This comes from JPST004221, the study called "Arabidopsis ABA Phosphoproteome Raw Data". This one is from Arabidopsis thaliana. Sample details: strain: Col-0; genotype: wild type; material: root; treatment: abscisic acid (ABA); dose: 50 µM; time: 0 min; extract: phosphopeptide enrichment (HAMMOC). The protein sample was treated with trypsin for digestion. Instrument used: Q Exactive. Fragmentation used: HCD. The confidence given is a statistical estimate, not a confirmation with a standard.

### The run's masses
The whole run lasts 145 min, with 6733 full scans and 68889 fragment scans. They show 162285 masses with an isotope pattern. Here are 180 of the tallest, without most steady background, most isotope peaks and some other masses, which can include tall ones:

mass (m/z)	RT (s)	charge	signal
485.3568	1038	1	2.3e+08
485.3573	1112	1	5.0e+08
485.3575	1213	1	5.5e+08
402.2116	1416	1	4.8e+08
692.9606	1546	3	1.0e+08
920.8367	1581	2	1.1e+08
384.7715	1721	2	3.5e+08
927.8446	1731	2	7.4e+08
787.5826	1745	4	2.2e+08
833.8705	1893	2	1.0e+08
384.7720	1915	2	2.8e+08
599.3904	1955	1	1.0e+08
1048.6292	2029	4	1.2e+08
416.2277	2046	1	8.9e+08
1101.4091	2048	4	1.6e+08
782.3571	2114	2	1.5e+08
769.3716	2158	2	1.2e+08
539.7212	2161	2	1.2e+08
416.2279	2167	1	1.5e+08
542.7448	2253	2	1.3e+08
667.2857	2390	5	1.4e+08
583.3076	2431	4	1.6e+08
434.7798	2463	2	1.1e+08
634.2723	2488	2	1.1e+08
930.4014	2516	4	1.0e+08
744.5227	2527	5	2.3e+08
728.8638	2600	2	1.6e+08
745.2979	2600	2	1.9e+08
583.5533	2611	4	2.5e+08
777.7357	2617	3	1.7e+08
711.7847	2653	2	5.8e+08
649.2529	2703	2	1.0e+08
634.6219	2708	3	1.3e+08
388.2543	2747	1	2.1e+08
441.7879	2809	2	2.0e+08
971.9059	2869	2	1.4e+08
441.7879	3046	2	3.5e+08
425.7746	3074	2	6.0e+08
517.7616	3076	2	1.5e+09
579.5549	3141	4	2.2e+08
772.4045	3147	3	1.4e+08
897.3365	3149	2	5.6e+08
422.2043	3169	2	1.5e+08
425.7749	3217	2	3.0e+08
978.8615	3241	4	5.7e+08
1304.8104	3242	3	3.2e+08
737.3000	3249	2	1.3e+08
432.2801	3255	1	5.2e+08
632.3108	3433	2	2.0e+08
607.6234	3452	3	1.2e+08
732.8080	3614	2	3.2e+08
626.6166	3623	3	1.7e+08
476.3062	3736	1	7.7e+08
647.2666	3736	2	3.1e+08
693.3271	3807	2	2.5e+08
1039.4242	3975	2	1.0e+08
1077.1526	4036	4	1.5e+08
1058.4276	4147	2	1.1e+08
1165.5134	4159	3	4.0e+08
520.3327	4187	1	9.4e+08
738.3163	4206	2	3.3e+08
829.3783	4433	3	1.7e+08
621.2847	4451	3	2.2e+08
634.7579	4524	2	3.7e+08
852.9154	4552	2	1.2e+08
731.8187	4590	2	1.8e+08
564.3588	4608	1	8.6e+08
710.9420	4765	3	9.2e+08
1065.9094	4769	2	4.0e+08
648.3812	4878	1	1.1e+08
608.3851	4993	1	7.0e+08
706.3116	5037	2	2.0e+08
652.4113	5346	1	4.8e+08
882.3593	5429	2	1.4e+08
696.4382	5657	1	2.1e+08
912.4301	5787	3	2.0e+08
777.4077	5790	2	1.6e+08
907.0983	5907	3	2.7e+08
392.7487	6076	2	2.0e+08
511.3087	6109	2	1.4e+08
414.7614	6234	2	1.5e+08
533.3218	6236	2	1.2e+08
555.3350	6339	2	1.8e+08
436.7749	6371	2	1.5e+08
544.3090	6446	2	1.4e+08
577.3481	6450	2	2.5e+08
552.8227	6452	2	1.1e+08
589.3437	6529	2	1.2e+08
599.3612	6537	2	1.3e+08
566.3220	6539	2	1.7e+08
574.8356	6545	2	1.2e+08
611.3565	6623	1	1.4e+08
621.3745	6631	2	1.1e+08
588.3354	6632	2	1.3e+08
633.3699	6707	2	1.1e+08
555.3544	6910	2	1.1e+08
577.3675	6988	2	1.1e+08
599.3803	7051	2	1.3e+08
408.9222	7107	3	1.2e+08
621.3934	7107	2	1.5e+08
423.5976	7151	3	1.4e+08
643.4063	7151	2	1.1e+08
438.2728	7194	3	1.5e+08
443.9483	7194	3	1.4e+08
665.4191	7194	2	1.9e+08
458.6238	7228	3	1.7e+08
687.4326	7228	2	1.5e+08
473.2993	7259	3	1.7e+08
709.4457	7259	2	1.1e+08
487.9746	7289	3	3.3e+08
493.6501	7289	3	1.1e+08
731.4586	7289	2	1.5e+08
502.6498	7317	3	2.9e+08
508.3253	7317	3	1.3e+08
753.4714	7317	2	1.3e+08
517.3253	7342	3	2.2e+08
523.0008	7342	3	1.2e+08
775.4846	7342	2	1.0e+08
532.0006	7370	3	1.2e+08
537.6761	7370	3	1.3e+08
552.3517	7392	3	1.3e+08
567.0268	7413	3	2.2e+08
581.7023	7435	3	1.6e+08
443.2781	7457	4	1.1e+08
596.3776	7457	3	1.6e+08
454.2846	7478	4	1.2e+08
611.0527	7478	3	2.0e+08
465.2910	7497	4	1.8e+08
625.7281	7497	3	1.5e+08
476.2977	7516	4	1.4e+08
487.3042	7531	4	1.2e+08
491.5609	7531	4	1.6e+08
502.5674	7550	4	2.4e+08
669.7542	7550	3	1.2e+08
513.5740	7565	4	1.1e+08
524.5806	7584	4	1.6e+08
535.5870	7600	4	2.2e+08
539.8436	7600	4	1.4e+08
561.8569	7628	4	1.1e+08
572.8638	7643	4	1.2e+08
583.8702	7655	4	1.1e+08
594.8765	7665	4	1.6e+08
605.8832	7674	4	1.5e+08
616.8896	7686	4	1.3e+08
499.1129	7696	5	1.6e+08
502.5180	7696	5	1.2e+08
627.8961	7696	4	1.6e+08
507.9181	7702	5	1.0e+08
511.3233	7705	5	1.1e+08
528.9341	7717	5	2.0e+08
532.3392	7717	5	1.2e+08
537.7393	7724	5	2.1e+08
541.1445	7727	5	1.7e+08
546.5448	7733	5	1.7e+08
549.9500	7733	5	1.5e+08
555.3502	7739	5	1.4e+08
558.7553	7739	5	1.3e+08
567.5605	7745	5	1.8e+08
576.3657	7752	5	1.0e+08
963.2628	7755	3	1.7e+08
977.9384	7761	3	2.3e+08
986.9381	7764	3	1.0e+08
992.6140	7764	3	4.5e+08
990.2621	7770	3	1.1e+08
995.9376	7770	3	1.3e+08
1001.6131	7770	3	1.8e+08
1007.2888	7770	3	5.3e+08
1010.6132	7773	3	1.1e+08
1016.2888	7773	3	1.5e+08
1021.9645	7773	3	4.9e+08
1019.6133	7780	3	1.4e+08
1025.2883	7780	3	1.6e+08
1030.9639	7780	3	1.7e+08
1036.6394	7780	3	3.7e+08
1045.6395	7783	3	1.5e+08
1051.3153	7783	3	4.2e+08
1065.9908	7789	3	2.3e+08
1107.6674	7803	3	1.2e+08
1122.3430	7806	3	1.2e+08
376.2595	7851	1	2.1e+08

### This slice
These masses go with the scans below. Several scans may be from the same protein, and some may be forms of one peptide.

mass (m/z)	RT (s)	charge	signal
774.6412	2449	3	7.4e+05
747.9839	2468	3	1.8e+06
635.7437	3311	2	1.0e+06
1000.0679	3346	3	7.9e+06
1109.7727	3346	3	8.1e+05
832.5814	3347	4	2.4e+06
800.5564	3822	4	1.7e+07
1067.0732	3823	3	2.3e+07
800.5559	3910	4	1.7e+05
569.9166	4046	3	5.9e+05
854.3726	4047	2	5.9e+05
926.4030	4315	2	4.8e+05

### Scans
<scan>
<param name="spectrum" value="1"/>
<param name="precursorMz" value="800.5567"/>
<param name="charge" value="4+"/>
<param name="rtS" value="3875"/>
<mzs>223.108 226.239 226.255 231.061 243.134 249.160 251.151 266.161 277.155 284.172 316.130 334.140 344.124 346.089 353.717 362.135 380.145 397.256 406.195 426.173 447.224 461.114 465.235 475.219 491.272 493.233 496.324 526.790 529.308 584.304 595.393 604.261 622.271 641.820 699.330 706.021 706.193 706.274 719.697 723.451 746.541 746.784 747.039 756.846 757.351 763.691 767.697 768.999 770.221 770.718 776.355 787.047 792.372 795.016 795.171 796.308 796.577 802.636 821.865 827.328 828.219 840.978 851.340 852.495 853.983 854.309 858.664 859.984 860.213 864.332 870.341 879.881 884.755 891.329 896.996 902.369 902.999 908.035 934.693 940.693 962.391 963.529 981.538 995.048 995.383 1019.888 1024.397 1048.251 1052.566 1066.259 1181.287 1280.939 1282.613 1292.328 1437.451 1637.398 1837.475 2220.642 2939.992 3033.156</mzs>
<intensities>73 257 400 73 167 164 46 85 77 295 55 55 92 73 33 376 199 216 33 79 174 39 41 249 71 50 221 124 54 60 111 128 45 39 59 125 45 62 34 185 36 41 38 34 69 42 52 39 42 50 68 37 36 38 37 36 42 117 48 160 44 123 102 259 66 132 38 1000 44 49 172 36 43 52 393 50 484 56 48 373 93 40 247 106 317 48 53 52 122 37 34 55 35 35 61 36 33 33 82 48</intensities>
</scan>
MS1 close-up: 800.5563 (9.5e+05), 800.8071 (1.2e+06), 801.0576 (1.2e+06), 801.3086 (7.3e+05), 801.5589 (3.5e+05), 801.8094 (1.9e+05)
Peak labels: y22+++ at 859.984, y23+++ at 902.999, b3-H2O at 362.135, y24+++ at 940.693, y25+++ iso1 at 995.383, y2 at 284.172, y7 at 852.495, b4-H2O at 475.219, y8 at 981.538, y4 at 496.324, y3 at 397.256, b3 at 380.145, y6 at 723.451, internal LE at 243.134, internal YL-CO at 249.160, b5-H2O at 604.261, y9++ at 526.790, y21+++ at 840.978, y9 at 1052.566, y20+++ at 802.636, y5 at 595.393, y25+++ at 995.048, y2-H2O at 266.161, internal YL at 277.155, internal DDD at 346.089, internal DD at 231.061, y8++ at 491.272, y10++ at 584.304, y12++ at 699.330, b8-H2O at 891.329, b4 at 493.233, y17++ at 1019.888, internal IH at 251.151, b5 at 622.271, a4 at 465.235, y8-H2O at 963.529, internal DDDD at 461.114, y11++ at 641.820, y25++++ at 746.541, y13++ at 756.846, internal YLE at 406.195, y6-NH3++ at 353.717
Assignment: ESYLEGDDHDS[Phospho]DDEDDDDAEEQVVIHK (0.99)

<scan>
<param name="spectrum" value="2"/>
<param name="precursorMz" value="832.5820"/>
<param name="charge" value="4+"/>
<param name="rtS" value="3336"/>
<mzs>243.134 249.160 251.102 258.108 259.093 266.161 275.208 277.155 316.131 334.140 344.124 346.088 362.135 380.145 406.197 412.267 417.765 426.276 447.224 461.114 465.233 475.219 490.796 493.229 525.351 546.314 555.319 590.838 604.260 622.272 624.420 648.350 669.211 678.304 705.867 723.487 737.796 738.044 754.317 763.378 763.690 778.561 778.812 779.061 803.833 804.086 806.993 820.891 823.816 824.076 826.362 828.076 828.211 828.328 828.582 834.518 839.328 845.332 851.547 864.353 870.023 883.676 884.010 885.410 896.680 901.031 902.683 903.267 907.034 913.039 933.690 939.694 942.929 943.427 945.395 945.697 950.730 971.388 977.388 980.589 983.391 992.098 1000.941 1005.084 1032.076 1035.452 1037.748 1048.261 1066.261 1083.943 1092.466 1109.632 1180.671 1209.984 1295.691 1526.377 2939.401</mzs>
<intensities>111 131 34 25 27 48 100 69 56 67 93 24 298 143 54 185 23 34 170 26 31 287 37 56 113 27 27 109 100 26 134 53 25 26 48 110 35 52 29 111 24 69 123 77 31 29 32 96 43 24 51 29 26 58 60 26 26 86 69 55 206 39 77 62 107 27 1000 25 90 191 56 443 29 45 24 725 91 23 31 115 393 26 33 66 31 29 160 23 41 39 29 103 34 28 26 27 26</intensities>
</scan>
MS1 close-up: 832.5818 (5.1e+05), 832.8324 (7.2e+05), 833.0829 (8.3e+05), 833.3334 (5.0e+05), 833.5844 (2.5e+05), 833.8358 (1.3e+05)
Relative to scan 1, this peptide measures about 128.10 Da heavier. Shared peaks include scan 1's b3, b4 and b5. Moved by the same mass: scan 1's y2 to 412.267 (y3 here), y3 to 525.351 (y4 here), y4 to 624.420 (y5 here), y5 to 723.487 (y6 here), y6 to 851.547 (y7 here).
Peak labels: y23+++ at 902.683, y24+++ at 945.697, y25+++ at 983.391, b3-H2O at 362.135, b4-H2O at 475.219, y3 at 412.267, y26+++ at 1037.748, b3 at 380.145, y5 at 624.420, internal YL-CO at 249.160, y26++++ iso1 at 778.812, y8 at 980.589, y4 at 525.351, y13++ at 763.378, internal LE at 243.134, y6 at 723.487, y10++ at 590.838, y9 at 1109.632, y2 at 275.208, b5-H2O at 604.260, y14++ at 820.891, y21+++ at 845.332, y26++++ iso2 at 779.061, y22+++ iso1 at 884.010, y26++++ at 778.561, y7 at 851.547, internal YL at 277.155, y15++ at 885.410, p-NH3++++ iso1 at 828.582, p-NH3++++ at 828.328, b4 at 493.229, internal YLE at 406.197, y11++ at 648.350, y25++++ iso1 at 738.044, y12++ at 705.867, internal HK at 266.161, y16++ iso1 at 943.427, y18++ at 1083.943, y22+++ at 883.676, y8++ at 490.796, y25++++ at 737.796, y10 at 1180.671, internal SY at 251.102, y7++ at 426.276, y20+++ at 806.993, a4 at 465.233, y19-H3PO4++ at 1092.466, p-H2O++++ at 828.076, y16++ at 942.929, y20++ at 1209.984, internal EE at 259.093, y9-H2O++ at 546.314, y9++ at 555.319, y7-NH3 at 834.518, b5 at 622.272, y11 at 1295.691, internal DDDD at 461.114, internal EQ at 258.108, internal DDD at 346.088, y7-NH3++ at 417.765
Assignment: ESYLEGDDHDS[Phospho]DDEDDDDAEEQVVIHKK (0.99)

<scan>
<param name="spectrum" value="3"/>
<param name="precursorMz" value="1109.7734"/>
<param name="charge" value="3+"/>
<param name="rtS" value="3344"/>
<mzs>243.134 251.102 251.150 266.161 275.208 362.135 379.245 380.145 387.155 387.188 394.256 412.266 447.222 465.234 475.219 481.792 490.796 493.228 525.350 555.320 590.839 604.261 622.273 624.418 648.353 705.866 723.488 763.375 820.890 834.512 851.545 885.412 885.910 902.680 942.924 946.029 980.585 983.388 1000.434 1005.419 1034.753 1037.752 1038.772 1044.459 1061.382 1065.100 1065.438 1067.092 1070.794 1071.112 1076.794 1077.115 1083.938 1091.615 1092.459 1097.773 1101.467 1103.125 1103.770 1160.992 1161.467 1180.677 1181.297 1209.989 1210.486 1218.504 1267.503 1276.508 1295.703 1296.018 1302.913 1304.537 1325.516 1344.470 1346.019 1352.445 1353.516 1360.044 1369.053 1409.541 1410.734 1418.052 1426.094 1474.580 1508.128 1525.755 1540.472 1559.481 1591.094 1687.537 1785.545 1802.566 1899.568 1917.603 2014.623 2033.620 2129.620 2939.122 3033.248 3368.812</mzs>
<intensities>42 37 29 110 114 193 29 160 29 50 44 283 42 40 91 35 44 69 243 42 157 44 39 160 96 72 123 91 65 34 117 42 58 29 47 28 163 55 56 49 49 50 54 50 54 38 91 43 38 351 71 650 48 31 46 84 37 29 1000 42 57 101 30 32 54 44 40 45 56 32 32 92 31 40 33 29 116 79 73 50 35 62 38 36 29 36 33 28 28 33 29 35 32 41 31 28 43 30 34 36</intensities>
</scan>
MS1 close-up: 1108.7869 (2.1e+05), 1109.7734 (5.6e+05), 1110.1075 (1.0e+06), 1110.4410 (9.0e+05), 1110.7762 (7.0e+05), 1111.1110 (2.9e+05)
Same neutral mass as scan 2, in a different charge state and at about the same time. The peaks in common include that scan's y13++, y14++, y15++, y16++, y18++, y20++, y25+++ and y26+++.
Peak labels: p-H2O+++ at 1103.770, p-H3PO4+++ at 1077.115, y3 at 412.266, y4 at 525.350, b3-H2O at 362.135, y8 at 980.585, y5 at 624.418, b3 at 380.145, y10++ at 590.839, y6 at 723.488, y7 at 851.545, y23++ at 1353.516, y2 at 275.208, internal HK at 266.161, y10 at 1180.677, y11++ at 648.353, y23-H3PO4++ at 1304.537, y13++ at 763.375, b4-H2O at 475.219, y24-H3PO4++ at 1369.053, y12++ at 705.866, b4 at 493.228, y14++ at 820.890, y24++ at 1418.052, y15++ iso1 at 885.910, y11 at 1295.703, y17++ at 1000.434, y25+++ at 983.388, y20++ iso1 at 1210.486, b25-H3PO4++ at 1409.541, y26+++ at 1037.752, y18++ at 1083.938, y16++ at 942.924, y19-H3PO4++ at 1092.459, y8++ at 490.796, y21-H3PO4++ at 1218.504, y3-H2O at 394.256, b5-H2O at 604.261, b18-H2O at 2129.620, y9++ at 555.320, internal LE at 243.134, y15++ at 885.412, y20-H3PO4++ at 1160.992, b16 at 1917.603, y21++ at 1267.503, a4 at 465.234, b5 at 622.273, internal SY at 251.102, y13 at 1525.755, y25++ at 1474.580, y12 at 1410.734, y8-H2O++ at 481.792, b15 at 1802.566, y7-NH3 at 834.512, b14 at 1687.537, b13-H2O at 1540.472, y20++ at 1209.989, b16-H2O at 1899.568, b22++ at 1302.913, y9-H2O at 1091.615, b17-H2O at 2014.623, internal IHK at 379.245, b23++ at 1352.445, internal IH at 251.150, b27++ at 1591.094
Assignment: ESYLEGDDHDS[Phospho]DDEDDDDAEEQVVIHKK (0.99)

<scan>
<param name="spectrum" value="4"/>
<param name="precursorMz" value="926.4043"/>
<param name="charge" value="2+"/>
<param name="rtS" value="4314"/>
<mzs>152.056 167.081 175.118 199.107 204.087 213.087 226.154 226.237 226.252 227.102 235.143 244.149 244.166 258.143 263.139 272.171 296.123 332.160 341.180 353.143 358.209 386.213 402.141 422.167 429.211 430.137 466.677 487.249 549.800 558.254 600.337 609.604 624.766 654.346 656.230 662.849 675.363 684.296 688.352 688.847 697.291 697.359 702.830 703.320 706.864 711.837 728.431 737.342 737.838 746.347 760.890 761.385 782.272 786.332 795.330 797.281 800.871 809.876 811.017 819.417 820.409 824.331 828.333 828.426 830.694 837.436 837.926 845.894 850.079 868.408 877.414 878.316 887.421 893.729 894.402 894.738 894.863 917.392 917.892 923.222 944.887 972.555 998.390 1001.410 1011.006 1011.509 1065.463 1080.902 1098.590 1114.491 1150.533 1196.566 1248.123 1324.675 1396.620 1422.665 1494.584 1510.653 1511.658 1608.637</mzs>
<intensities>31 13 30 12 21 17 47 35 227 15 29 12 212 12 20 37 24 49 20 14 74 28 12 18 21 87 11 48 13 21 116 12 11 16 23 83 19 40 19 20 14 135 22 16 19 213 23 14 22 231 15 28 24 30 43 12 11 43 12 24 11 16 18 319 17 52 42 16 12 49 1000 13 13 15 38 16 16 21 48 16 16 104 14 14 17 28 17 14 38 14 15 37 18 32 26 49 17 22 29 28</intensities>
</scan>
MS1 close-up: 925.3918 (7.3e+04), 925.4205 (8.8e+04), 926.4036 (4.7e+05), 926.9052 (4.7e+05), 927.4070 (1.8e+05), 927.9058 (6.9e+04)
Peak labels: p-H3PO4++ at 877.414, y13-H3PO4++ at 746.347, y12++ at 711.837, y2 at 244.166, y5 at 600.337, y8 at 972.555, b3 at 430.137, y12-H3PO4++ at 662.849, y3 at 358.209, y12 at 1422.665, b3-H3PO4 at 332.160, p-NH3++ at 917.892, y4 at 487.249, y2-H2O at 226.154, y13++ at 795.330, y10-H3PO4 at 1098.590, y10 at 1196.566, y12-H3PO4 at 1324.675, y13-H2O++ at 786.332, a2 at 235.143, b13-H3PO4 iso1 at 1511.658, b13 at 1608.637, b12-H3PO4 at 1396.620, b7-H3PO4 at 782.272, y6 at 728.431, b5 at 656.230, b13-H3PO4 at 1510.653, y12-H2O++ at 702.830, b5-H3PO4 at 558.254, b4-H3PO4 at 429.211, p-H2O++ at 917.392, b2 at 263.139, y3-NH3 at 341.180, b12 at 1494.584, y12-NH3++ at 703.320, internal PE at 227.102, y10-H3PO4++ at 549.800, internal PE-CO at 199.107, a3 at 402.141
Assignment: YVS[Phospho]PEGS[Phospho]PFKIENPK (0.99)

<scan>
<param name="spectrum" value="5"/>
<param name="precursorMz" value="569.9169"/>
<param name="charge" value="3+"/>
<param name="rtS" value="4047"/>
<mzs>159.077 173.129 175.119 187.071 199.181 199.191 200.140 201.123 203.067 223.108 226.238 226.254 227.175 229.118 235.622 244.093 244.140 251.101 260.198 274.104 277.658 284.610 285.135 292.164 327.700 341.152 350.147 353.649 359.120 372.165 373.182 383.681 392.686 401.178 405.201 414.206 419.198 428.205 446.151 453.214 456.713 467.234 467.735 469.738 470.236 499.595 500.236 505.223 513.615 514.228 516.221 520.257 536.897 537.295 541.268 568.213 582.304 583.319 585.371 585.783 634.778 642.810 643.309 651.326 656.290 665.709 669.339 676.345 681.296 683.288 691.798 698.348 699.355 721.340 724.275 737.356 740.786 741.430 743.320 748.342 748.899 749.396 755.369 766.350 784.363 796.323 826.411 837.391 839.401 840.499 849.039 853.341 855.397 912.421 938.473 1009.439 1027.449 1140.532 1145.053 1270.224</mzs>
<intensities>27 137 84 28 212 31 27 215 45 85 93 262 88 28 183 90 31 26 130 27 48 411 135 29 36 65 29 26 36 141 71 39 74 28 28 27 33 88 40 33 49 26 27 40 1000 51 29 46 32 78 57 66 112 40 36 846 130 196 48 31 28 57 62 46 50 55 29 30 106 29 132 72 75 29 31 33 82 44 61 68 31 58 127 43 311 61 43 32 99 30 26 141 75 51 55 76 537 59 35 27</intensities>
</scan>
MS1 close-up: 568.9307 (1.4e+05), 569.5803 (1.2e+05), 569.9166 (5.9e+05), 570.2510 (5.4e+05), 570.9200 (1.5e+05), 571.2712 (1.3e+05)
Peak labels: y4-H3PO4 at 470.236, y4 at 568.213, b10 at 1027.449, y4++ at 284.610, b7 at 784.363, internal LS at 201.123, y5-H3PO4 at 583.319, y4-H3PO4++ at 235.622, y7 at 853.341, b3 at 372.165, internal LS-CO at 173.129, b2 at 285.135, b5 at 582.304, y7-H3PO4 at 755.369, y5 at 681.296, internal DAG at 244.093, b8++ at 428.205, y1 at 175.119, b10++ at 514.228, b10-H2O at 1009.439, b8 at 855.397, b7++ at 392.686, y6-H3PO4 at 698.348, y3-H3PO4 at 373.182, y5++ at 341.152, y6 at 796.323, b11 at 1140.532, b9 at 912.421, b9++ at 456.713, b6-H2O at 651.326, b10-H2O++ at 505.223, internal SD at 203.067, b7-H2O at 766.350, y8-H3PO4 at 826.411, b7-H2O++ at 383.681, internal DAGD at 359.120, b8-H2O++ at 419.198, b8-H2O at 837.391, y2-H3PO4 at 244.140, y5-H3PO4++ at 292.164, b6 at 669.339, internal DA at 187.071, internal DL at 229.118, internal SDA at 274.104, internal DA-CO at 159.077
Assignment: FHSPLSDAGDLPES[Phospho]R (0.99)

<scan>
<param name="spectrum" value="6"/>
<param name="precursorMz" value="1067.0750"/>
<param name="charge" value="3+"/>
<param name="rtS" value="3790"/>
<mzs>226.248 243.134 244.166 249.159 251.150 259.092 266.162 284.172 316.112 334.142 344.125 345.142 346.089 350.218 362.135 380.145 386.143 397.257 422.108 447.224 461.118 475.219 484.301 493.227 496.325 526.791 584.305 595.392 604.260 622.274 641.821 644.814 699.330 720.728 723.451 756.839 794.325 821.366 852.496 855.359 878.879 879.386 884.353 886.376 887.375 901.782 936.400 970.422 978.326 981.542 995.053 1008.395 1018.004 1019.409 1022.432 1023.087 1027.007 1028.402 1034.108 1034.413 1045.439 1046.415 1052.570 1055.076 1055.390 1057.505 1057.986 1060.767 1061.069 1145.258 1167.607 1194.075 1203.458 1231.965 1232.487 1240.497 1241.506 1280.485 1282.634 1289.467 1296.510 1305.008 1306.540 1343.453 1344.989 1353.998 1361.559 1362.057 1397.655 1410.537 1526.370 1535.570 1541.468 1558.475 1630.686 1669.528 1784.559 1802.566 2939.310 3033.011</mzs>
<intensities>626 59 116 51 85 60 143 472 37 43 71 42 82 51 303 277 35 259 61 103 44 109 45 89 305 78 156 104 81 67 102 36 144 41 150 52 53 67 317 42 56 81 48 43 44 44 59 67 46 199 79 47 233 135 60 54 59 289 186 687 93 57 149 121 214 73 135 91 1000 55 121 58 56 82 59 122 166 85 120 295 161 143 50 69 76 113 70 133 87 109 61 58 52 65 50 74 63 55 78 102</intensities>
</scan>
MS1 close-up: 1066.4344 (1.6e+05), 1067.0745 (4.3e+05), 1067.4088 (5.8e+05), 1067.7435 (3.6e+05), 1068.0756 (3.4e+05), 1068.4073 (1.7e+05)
Same neutral mass as scan 1, in a different charge state. The peaks in common include scan 1's y8, y9, y9++, y10++, y11++, y12++, y13++ and y25+++.
Peak labels: p-H2O+++ at 1061.069, p-H3PO4+++ at 1034.413, y2 at 284.172, y7 at 852.496, y4 at 496.325, b3-H2O at 362.135, y22++ at 1289.467, b9-H2O at 1028.402, b3 at 380.145, y3 at 397.257, y8 at 981.542, y10++ at 584.305, y6 at 723.451, y9 at 1052.570, y12++ at 699.330, y2-H2O at 266.162, y23-H3PO4++ at 1305.008, y24-H3PO4++ iso1 at 1362.057, y22-H3PO4++ at 1240.497, y10 at 1167.607, y11 at 1282.634, y23++ at 1353.998, b4-H2O at 475.219, y24++ at 1410.537, y5 at 595.392, y11++ at 641.821, b4 at 493.227, y12 at 1397.655, internal IH at 251.150, y22-H2O++ at 1280.485, internal DDD at 346.089, b5-H2O at 604.260, y15++ iso1 at 879.386, y25+++ at 995.053, y9++ at 526.791, y23-H2O++ at 1344.989, b14-H2O at 1669.528, y24-H3PO4++ at 1361.559, b23-H2O++ at 1343.453, b5 at 622.274, y14++ at 821.366, b13 at 1558.475, b15-H2O at 1784.559, internal EE at 259.092, internal LE at 243.134, y16++ at 936.400, y26++ at 1535.570, b9 at 1046.415, y20++ at 1203.458, y15++ at 878.879, b15 at 1802.566, b7 at 794.325, y13++ at 756.839, internal VIH at 350.218, b15++ at 901.782, internal DDDD at 461.118, internal DAE at 316.112
Assignment: ESYLEGDDHDS[Phospho]DDEDDDDAEEQVVIHK (0.99)

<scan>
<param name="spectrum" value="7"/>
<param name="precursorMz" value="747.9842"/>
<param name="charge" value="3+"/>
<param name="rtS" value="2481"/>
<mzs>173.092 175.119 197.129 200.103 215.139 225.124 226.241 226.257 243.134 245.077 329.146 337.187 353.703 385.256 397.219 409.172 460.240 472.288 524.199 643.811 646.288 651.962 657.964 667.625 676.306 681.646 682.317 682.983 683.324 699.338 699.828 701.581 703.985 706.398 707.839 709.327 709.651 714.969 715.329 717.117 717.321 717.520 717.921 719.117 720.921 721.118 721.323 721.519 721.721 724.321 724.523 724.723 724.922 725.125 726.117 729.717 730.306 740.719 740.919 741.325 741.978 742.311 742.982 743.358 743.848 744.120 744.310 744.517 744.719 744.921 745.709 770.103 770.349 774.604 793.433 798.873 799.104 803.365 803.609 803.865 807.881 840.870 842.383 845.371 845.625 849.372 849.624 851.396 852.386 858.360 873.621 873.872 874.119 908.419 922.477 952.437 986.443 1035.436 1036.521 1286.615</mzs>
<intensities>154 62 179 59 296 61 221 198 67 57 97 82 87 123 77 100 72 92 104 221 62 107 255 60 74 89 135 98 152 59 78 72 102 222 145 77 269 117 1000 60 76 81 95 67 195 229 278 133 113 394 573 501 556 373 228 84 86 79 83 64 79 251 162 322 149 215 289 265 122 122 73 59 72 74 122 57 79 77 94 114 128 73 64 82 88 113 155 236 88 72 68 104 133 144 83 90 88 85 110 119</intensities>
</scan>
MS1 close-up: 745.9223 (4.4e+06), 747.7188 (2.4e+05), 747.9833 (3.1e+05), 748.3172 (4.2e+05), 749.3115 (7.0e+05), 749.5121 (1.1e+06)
Peak labels: p-H3PO4+++ at 715.329, y13++ at 743.358, p-NH3+++ at 742.311, y15++ at 851.396, y6 at 706.398, y11++ at 643.811, b2 at 173.092, y12++ at 707.839, y16++ at 908.419, y14++ at 807.881, y3 at 385.256, y7 at 793.433, y11 at 1286.615, y9 at 1036.521, b4-H3PO4 at 329.146, y4 at 472.288, y18-H3PO4++ at 986.443, y6++ at 353.703, b8-H3PO4 at 730.306, y18++ at 1035.436, y8 at 922.477, p-H2O+++ at 741.978, y7++ at 397.219, b9-H3PO4 at 858.360, y1 at 175.119, y14-H2O++ at 798.873
Assignment: TAS[Phospho]SNSEAQSYNESPHSPLR (0.60); else TASS[Phospho]NSEAQSYNESPHSPLR (0.40)
Localization is not certain.

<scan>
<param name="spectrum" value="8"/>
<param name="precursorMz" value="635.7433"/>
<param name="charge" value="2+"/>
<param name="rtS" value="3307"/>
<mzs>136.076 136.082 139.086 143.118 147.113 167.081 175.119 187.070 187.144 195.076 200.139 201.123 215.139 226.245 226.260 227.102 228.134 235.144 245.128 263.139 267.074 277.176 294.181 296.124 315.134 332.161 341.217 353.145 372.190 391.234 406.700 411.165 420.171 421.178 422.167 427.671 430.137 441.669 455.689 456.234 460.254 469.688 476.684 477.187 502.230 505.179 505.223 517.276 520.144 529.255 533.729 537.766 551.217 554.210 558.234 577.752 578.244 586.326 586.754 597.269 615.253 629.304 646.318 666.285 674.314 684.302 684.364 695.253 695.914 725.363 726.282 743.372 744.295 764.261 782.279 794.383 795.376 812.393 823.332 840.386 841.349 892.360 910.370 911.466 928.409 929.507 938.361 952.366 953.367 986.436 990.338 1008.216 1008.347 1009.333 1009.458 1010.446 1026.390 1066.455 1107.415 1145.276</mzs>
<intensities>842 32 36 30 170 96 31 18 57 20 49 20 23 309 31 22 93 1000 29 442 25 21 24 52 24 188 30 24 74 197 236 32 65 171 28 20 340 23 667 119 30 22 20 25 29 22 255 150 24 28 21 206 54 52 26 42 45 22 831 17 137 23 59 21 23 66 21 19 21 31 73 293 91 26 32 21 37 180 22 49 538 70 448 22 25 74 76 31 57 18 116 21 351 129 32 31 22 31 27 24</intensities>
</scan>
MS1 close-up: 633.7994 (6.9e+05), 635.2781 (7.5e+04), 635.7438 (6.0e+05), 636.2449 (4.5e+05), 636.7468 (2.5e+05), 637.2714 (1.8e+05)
Against scan 4, this peptide measures about 581.32 Da lighter. Recurring here: that scan's b2 and b3. Moved by the same mass, divided by the ion's charge: scan 4's y6 to 147.113 (y1 here), y8 to 391.234 (y3 here), y10 to 615.253 (y5 here), y12 to 841.349 (y7 here), y12++ to 421.178 (y7++ here).
Peak labels: a2 at 235.144, imm(Y) at 136.076, p-H3PO4++ at 586.754, y8-H3PO4++ at 455.689, y7 at 841.349, y8-H3PO4 at 910.370, b2 at 263.139, y8 at 1008.347, b3 at 430.137, y7-H3PO4 at 743.372, y9-H3PO4++ at 505.223, y3 at 391.234, b3-H3PO4 at 332.161, y7++ at 421.178, y1 at 147.113, y5-H3PO4 at 517.276, y5 at 615.253, y8-H2O at 990.338, y6 at 744.295, y7-H3PO4++ at 372.190, y6-H2O at 726.282, y6-H3PO4 at 646.318, y9++ at 554.210, b7-H3PO4 at 782.279, y4-H3PO4 at 460.254, b2-H2O at 245.128, y9 at 1107.415, y4 at 558.234, internal VS[Phospho] at 267.074, y2 at 294.181, y7-H2O at 823.332, b9-H3PO4 at 1026.390, internal PE at 227.102, internal EG at 187.070
Assignment: YVS[Phospho]PEGS[Phospho]PFK (0.99)

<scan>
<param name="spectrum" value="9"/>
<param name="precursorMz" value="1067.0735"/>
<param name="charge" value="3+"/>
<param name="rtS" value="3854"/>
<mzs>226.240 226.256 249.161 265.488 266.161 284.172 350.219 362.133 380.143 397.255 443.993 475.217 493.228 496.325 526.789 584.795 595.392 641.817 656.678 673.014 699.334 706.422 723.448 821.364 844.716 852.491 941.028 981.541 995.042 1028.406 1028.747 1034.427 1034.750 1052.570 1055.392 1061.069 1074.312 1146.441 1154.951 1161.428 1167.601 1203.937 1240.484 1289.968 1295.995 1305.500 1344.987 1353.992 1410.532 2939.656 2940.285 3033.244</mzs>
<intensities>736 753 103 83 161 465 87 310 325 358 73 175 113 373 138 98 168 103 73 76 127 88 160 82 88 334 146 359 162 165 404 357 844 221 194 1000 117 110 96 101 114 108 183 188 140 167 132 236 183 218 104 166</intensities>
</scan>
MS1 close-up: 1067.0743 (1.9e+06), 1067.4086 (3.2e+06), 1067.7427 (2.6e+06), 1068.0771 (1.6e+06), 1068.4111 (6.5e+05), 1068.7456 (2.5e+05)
Same neutral mass as scan 1, at another charge and at about the same time. Recurring here: scan 1's y6, y7, y8, y9, y9++, y11++, y12++ and y25+++.
Peak labels: p-H2O+++ at 1061.069, y2 at 284.172, y4 at 496.325, y8 at 981.541, y3 at 397.255, y7 at 852.491, b3 at 380.143, b3-H2O at 362.133, y23++ at 1353.992, y9 at 1052.570, y22-H3PO4++ at 1240.484, y24++ at 1410.532, b4-H2O at 475.217, y5 at 595.392, y25+++ at 995.042, y2-H2O at 266.161, y6 at 723.448, y9++ at 526.789, y23-H2O++ at 1344.987, y12++ at 699.334, b18++ at 1074.312, y10 at 1167.601, b4 at 493.228, y11++ at 641.817, b10 at 1161.428, y6-NH3 at 706.422, internal VIH at 350.219, y14++ at 821.364
Assignment: ESYLEGDDHDS[Phospho]DDEDDDDAEEQVVIHK (0.99)

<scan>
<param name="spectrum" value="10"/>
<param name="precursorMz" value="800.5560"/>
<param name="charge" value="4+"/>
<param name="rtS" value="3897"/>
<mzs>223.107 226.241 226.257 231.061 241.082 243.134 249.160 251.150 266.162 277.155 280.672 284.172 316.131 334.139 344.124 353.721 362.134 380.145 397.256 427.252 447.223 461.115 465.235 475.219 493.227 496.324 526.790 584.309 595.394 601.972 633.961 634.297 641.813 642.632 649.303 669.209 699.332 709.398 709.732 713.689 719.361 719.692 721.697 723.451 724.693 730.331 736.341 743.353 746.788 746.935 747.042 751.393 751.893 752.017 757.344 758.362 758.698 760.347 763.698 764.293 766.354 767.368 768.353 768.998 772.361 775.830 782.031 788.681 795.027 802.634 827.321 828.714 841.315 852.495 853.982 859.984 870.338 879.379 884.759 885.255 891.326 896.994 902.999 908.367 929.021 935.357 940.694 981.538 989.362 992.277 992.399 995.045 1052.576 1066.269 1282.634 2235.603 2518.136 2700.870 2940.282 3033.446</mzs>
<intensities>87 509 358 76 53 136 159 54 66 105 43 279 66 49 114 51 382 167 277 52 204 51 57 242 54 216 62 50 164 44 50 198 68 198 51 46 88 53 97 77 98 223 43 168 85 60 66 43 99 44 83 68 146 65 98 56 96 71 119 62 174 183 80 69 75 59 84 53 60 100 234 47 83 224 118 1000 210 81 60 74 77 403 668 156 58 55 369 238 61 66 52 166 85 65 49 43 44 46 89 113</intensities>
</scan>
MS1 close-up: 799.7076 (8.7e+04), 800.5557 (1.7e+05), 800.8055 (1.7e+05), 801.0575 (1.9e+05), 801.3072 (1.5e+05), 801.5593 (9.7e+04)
Same precursor as scan 1 and at about the same time. Recurring here: scan 1's y10++, y11++, y12++, y20+++, y22+++, y23+++, y24+++ and y25+++.
Peak labels: y22+++ at 859.984, y23+++ at 902.999, b3-H2O at 362.134, y24+++ at 940.694, y2 at 284.172, y3 at 397.256, b4-H2O at 475.219, y8 at 981.538, y7 at 852.495, y4 at 496.324, y6 at 723.451, b3 at 380.145, y25+++ at 995.045, y5 at 595.394, internal YL-CO at 249.160, internal LE at 243.134, internal YL at 277.155, y20+++ at 802.634, y12++ at 699.332, y9 at 1052.576, internal DD at 231.061, y11++ at 641.813, y2-H2O at 266.162, y9++ at 526.790, y19+++ at 764.293, a4 at 465.235, b4 at 493.227, internal IH at 251.150, internal DDDD at 461.115, y10++ at 584.309, y11 at 1282.634
Assignment: ESYLEGDDHDS[Phospho]DDEDDDDAEEQVVIHK (0.98)

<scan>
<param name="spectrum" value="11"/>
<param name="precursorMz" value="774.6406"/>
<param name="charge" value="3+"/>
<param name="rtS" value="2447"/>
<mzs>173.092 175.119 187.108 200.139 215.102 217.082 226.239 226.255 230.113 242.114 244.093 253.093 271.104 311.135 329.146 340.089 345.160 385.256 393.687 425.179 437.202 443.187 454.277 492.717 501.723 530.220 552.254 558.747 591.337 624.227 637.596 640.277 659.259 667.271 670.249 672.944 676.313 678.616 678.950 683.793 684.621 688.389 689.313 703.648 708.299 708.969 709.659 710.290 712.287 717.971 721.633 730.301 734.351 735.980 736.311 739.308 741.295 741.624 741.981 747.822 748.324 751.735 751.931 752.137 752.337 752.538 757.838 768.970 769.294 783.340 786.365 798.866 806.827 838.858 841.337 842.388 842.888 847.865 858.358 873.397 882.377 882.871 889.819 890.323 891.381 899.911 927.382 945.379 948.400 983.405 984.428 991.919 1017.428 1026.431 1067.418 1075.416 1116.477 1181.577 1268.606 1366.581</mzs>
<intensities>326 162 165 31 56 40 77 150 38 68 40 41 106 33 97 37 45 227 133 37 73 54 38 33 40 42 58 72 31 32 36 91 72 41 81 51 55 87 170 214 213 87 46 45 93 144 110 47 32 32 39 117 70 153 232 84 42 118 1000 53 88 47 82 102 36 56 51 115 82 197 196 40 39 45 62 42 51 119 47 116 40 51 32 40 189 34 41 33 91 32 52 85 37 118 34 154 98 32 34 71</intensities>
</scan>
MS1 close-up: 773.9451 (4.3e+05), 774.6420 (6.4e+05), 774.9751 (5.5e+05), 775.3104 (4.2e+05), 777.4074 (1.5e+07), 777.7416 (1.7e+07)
Peak labels: p-H3PO4+++ at 741.981, b2 at 173.092, y3 at 385.256, y11++ at 683.793, y13++ at 783.340, y6 at 786.365, y15++ at 891.381, y1 at 175.119, y18++ at 1075.416, y6++ at 393.687, y14++ at 847.865, y18-H3PO4++ at 1026.431, b8-H3PO4 at 730.301, y7 at 873.397, p-NH3+++ at 768.970, y9 at 1116.477, b4-H3PO4 at 329.146, y16++ at 948.400, y10++ at 640.277, y12++ iso1 at 748.324, y6-H3PO4 at 688.389, y17++ at 991.919, y12-NH3++ at 739.308, y7++ at 437.202, b7-H3PO4 at 659.259, y9++ at 558.747, y11 at 1366.581, y13-H3PO4++ at 734.351, b3-H3PO4 at 242.114, y4 at 552.254, b5-H3PO4 at 443.187, y12++ at 747.822, y8-H2O at 984.428, y15-H3PO4++ iso1 at 842.888, y15-NH3++ at 882.871, b9-H3PO4 at 858.358, y5 at 689.313, y5++ at 345.160, y14-H2O++ at 838.858, y15-H3PO4++ at 842.388, b6-H3PO4 at 530.220, internal SE at 217.082, y8++ at 501.723, internal NE at 244.093, y14-H3PO4++ at 798.866, y15-H2O++ at 882.377, y4-H3PO4 at 454.277, b3 at 340.089, y11-H3PO4 at 1268.606, y8-H2O++ at 492.717, y17-NH3++ at 983.405, y10-H3PO4 at 1181.577, y5-H3PO4 at 591.337
Assignment: TAS[Phospho]SNSEAQSYNESPHS[Phospho]PLR (0.90); else TASS[Phospho]NSEAQSYNESPHS[Phospho]PLR (0.05)
Localization is not certain.

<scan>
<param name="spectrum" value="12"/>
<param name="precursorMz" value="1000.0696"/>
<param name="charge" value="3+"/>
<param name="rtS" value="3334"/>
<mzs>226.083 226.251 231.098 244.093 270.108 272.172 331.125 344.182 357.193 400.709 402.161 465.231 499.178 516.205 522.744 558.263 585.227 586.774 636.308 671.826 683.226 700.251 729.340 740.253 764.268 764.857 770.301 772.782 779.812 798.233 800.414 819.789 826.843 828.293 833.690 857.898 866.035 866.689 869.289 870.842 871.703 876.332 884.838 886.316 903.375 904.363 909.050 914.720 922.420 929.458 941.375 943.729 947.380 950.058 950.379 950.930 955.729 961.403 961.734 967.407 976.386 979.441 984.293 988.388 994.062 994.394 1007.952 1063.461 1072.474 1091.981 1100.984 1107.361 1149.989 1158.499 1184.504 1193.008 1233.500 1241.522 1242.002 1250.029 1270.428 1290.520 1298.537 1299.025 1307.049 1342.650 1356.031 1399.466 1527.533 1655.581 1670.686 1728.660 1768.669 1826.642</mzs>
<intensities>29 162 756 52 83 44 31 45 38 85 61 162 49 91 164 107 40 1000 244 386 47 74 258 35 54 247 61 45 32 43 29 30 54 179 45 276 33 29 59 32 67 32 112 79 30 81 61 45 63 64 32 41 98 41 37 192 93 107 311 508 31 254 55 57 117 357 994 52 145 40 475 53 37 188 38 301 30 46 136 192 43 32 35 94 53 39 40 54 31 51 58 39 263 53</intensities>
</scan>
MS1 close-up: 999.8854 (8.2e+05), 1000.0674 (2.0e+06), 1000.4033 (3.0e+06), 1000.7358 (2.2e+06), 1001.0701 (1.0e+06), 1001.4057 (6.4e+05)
Peak labels: y11++ at 586.774, y20++ at 1007.952, p-H3PO4+++ at 967.407, y22++ at 1100.984, y13++ at 671.826, p-NH3+++ at 994.394, y24-H3PO4++ at 1193.008, y16++ at 857.898, y14++ at 729.340, y19++ at 979.441, y15++ at 764.857, y12++ at 636.308, y25-H3PO4++ at 1250.029, y18++ at 950.930, y23++ at 1158.499, y9++ at 522.744, y8++ at 465.231, y21++ at 1072.474, y24++ at 1242.002, p-H2O+++ at 994.062, y10++ at 558.263, y27+++ at 947.380, y25++ at 1299.025, b5 at 516.205, y7++ at 400.709, b3-H2O at 270.108, y26+++ at 904.363, b9-H3PO4 at 886.316, b7-H3PO4 at 700.251, y8 at 929.458, y17++ at 922.420, b4 at 402.161, b9 at 984.293, b18 at 1826.642, y26-H3PO4++ at 1307.049, internal EN at 244.093, y21-H2O++ at 1063.461, b5-NH3 at 499.178, y2 at 272.172, b7 at 798.233, y22-H2O++ at 1091.981, y26++ at 1356.031, b6-H3PO4 at 585.227, b18-H3PO4 at 1728.660, y13 at 1342.650, y6++ at 357.193, y23-NH3++ at 1149.989, y28+++ at 976.386, internal SEN at 331.125, internal EN-H2O at 226.083, y7 at 800.414
Assignment: ASENNS[Phospho]DGEGGGEWADAVGADESGNNRPR (0.99)

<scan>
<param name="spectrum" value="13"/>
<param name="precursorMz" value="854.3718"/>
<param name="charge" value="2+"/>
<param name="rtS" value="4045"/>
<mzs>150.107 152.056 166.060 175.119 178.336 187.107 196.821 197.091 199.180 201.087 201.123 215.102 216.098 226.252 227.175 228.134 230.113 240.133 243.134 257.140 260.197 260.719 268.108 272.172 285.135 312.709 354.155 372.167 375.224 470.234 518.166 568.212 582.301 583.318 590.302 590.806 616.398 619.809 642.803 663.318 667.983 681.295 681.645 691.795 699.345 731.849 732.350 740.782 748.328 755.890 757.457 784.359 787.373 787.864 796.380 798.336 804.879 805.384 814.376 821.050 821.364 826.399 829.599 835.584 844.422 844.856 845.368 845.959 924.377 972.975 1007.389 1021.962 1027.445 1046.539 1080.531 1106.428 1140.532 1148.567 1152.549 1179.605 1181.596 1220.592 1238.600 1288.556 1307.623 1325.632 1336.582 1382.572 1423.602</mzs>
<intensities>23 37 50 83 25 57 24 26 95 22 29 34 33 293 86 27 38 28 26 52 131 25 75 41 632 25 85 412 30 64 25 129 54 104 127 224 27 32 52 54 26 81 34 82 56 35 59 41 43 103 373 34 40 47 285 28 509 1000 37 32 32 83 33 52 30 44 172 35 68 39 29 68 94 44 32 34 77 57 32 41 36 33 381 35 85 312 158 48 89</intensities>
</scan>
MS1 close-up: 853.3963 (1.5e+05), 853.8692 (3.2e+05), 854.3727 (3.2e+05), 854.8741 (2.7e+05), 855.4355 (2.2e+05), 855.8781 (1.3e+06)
The same neutral mass as scan 5, at another charge and at about the same time. The peaks in common include scan 5's b3, b5, b7, b10, b11, y1, y4 and y5.
Peak labels: p-H3PO4++ at 805.384, b2 at 285.135, b3 at 372.167, y12-H3PO4 at 1238.600, y13-H3PO4 at 1325.632, p-H2O++ at 845.368, y12 at 1336.582, y4 at 568.212, y5-H3PO4 at 583.318, b10 at 1027.445, y13 at 1423.602, b3-H2O at 354.155, y1 at 175.119, y8-H3PO4 at 826.399, y5 at 681.295, b11 at 1140.532, y8 at 924.377, y4-H3PO4 at 470.234, y14-H3PO4++ iso1 at 732.350, b5 at 582.301, y13-H3PO4++ at 663.318, a2 at 257.140, y14-H3PO4++ at 731.849, b7 at 784.359, y12-H3PO4++ at 619.809, internal LS at 201.123
Assignment: FHSPLSDAGDLPES[Phospho]R (0.99)

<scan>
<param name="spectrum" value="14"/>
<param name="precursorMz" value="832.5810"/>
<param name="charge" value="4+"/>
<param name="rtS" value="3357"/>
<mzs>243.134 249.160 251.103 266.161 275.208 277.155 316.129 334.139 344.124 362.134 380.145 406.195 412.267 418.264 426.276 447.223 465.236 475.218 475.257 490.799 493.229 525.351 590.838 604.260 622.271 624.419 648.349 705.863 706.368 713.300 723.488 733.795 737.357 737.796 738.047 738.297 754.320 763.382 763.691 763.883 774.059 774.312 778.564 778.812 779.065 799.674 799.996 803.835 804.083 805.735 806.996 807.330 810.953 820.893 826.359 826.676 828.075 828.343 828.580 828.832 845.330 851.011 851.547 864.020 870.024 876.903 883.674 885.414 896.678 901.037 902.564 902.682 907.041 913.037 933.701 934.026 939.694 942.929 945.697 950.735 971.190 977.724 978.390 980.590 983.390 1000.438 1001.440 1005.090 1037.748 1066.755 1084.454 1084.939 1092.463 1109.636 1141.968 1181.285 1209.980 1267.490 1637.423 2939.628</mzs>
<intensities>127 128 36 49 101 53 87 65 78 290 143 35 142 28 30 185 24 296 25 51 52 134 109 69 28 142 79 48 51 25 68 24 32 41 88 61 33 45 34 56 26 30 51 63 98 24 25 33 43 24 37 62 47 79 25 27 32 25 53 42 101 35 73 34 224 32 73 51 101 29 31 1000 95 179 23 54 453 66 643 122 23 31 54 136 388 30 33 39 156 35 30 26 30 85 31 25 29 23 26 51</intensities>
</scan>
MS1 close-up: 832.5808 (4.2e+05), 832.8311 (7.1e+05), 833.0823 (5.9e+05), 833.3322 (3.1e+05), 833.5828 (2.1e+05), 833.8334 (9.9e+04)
The same neutral mass as scan 3, in a different charge state and at about the same time. The peaks in common include scan 3's y14++, y15++, y16++, y17++, y20++, y21++, y25+++ and y26+++.
Peak labels: y23+++ at 902.682, y24+++ at 945.697, y25+++ at 983.390, b4-H2O at 475.218, b3-H2O at 362.134, y26+++ at 1037.748, b3 at 380.145, y3 at 412.267, y5 at 624.419, y8 at 980.590, y4 at 525.351, internal YL-CO at 249.160, internal LE at 243.134, y10++ at 590.838, y21+++ at 845.330, y2 at 275.208, y26++++ iso2 at 779.065, y25++++ iso1 at 738.047, y9 at 1109.636, y11++ at 648.349, y14++ at 820.893, y7 at 851.547, y22+++ at 883.674, b5-H2O at 604.260, y6 at 723.488, y16++ at 942.929, y26++++ iso1 at 778.812, y20+++ iso1 at 807.330, y25++++ iso2 at 738.297, y13++ iso1 at 763.883, internal YL at 277.155, b4 at 493.229, y26++++ at 778.564, y8++ at 490.799, y12++ iso1 at 706.368, y15++ at 885.414, internal HK at 266.161, y12++ at 705.863, y13++ at 763.382, y25++++ at 737.796, y20+++ at 806.996, internal SY at 251.103, internal YLE at 406.195, y27+++ at 1066.755, y15-NH3++ at 876.903, p-H2O++++ at 828.075, y19-H3PO4++ at 1092.463, y17++ at 1000.438, y7++ at 426.276, y20++ at 1209.980, b5 at 622.271, a4 at 465.236, y21++ at 1267.490
Assignment: ESYLEGDDHDS[Phospho]DDEDDDDAEEQVVIHKK (0.99)

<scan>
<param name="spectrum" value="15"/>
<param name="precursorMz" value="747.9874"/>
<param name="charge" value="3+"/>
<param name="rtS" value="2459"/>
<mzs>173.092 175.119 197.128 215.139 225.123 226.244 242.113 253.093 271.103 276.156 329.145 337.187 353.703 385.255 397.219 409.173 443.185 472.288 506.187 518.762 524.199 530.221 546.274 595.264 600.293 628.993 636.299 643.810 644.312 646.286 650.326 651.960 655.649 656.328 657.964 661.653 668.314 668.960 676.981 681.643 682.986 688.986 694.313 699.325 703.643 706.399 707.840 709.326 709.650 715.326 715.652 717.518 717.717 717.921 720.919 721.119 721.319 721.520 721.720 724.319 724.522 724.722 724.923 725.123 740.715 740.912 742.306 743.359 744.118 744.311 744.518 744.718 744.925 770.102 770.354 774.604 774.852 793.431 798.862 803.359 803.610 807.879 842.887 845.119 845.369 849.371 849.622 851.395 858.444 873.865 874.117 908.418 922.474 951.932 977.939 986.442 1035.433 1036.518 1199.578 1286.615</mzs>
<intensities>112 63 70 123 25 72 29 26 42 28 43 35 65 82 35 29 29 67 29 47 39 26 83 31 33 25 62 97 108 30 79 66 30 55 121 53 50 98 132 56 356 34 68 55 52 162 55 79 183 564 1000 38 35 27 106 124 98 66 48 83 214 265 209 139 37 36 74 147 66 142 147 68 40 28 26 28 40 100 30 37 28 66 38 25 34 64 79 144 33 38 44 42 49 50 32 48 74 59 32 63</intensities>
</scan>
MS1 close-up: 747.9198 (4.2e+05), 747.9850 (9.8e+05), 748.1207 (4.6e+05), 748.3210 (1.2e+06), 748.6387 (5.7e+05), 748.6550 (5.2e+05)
Compared with scan 11, the neutral mass is about 79.96 Da lighter. The peaks in common include that scan's b2, y1 and y3. Shifted by that mass, divided by the ion's charge: that scan's y4 to 472.288, y6 to 706.399, y6++ to 353.703, y7 to 793.431, y7++ to 397.219.
Peak labels: p-H3PO4+++ at 715.326, y6 at 706.399, y13++ at 743.359, y15++ at 851.395, b2 at 173.092, y11++ iso1 at 644.312, y7 at 793.431, y11++ at 643.810, y3 at 385.255, p-NH3+++ at 742.306, y18++ at 1035.433, y4 at 472.288, y14++ at 807.879, y6++ at 353.703, y1 at 175.119, y11 at 1286.615, y9 at 1036.518, y12-NH3++ at 699.325, y12++ at 707.840, y17++ at 951.932, y8 at 922.474, y18-H3PO4++ at 986.442, y9++ at 518.762, b4-H3PO4 at 329.145, y16++ at 908.418, y15-NH3++ at 842.887, y7++ at 397.219, y10++ at 600.293, y10 at 1199.578, b3-H3PO4 at 242.113, b5-H3PO4 at 443.185, b6-H3PO4 at 530.221
Assignment: TAS[Phospho]SNSEAQSYNESPHSPLR (0.90); else TASS[Phospho]NSEAQSYNESPHSPLR (0.05)
Localization is not certain.

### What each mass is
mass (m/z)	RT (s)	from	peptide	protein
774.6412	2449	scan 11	TAS[Phospho]SNSEAQSYNESPHS[Phospho]PLR (site uncertain)	At5g62820
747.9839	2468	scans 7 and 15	TAS[Phospho]SNSEAQSYNESPHSPLR (site uncertain)	At5g62820
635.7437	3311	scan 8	YVS[Phospho]PEGS[Phospho]PFK	At5g62820
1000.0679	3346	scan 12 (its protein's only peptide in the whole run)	ASENNS[Phospho]DGEGGGEWADAVGADESGNNRPR	BHLH13 (rests on one peptide)
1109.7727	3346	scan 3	ESYLEGDDHDS[Phospho]DDEDDDDAEEQVVIHKK	Protein MAK16 homolog (F4I4Q1)
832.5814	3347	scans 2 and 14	ESYLEGDDHDS[Phospho]DDEDDDDAEEQVVIHKK	Protein MAK16 homolog (F4I4Q1)
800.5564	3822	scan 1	ESYLEGDDHDS[Phospho]DDEDDDDAEEQVVIHK	Protein MAK16 homolog (F4I4Q1)
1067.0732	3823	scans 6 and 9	ESYLEGDDHDS[Phospho]DDEDDDDAEEQVVIHK	Protein MAK16 homolog (F4I4Q1)
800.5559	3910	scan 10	ESYLEGDDHDS[Phospho]DDEDDDDAEEQVVIHK	Protein MAK16 homolog (F4I4Q1)
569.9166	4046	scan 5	FHSPLSDAGDLPES[Phospho]R	At5g62820
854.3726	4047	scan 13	FHSPLSDAGDLPES[Phospho]R	At5g62820
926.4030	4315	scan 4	YVS[Phospho]PEGS[Phospho]PFKIENPK	At5g62820

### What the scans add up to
- Scans 1, 2, 3, 6, 9, 10 and 14: 2 peptides of Protein MAK16 homolog (At1g23280, F4I4Q1). These scans cover residues 237-264 of its 303 residues.
- Scans 4, 5, 7, 8, 11, 13 and 15: 4 peptides of CASP-like protein 4A2 (At5g62820, Q501G6). These scans cover residues 6-55 of its 297 residues.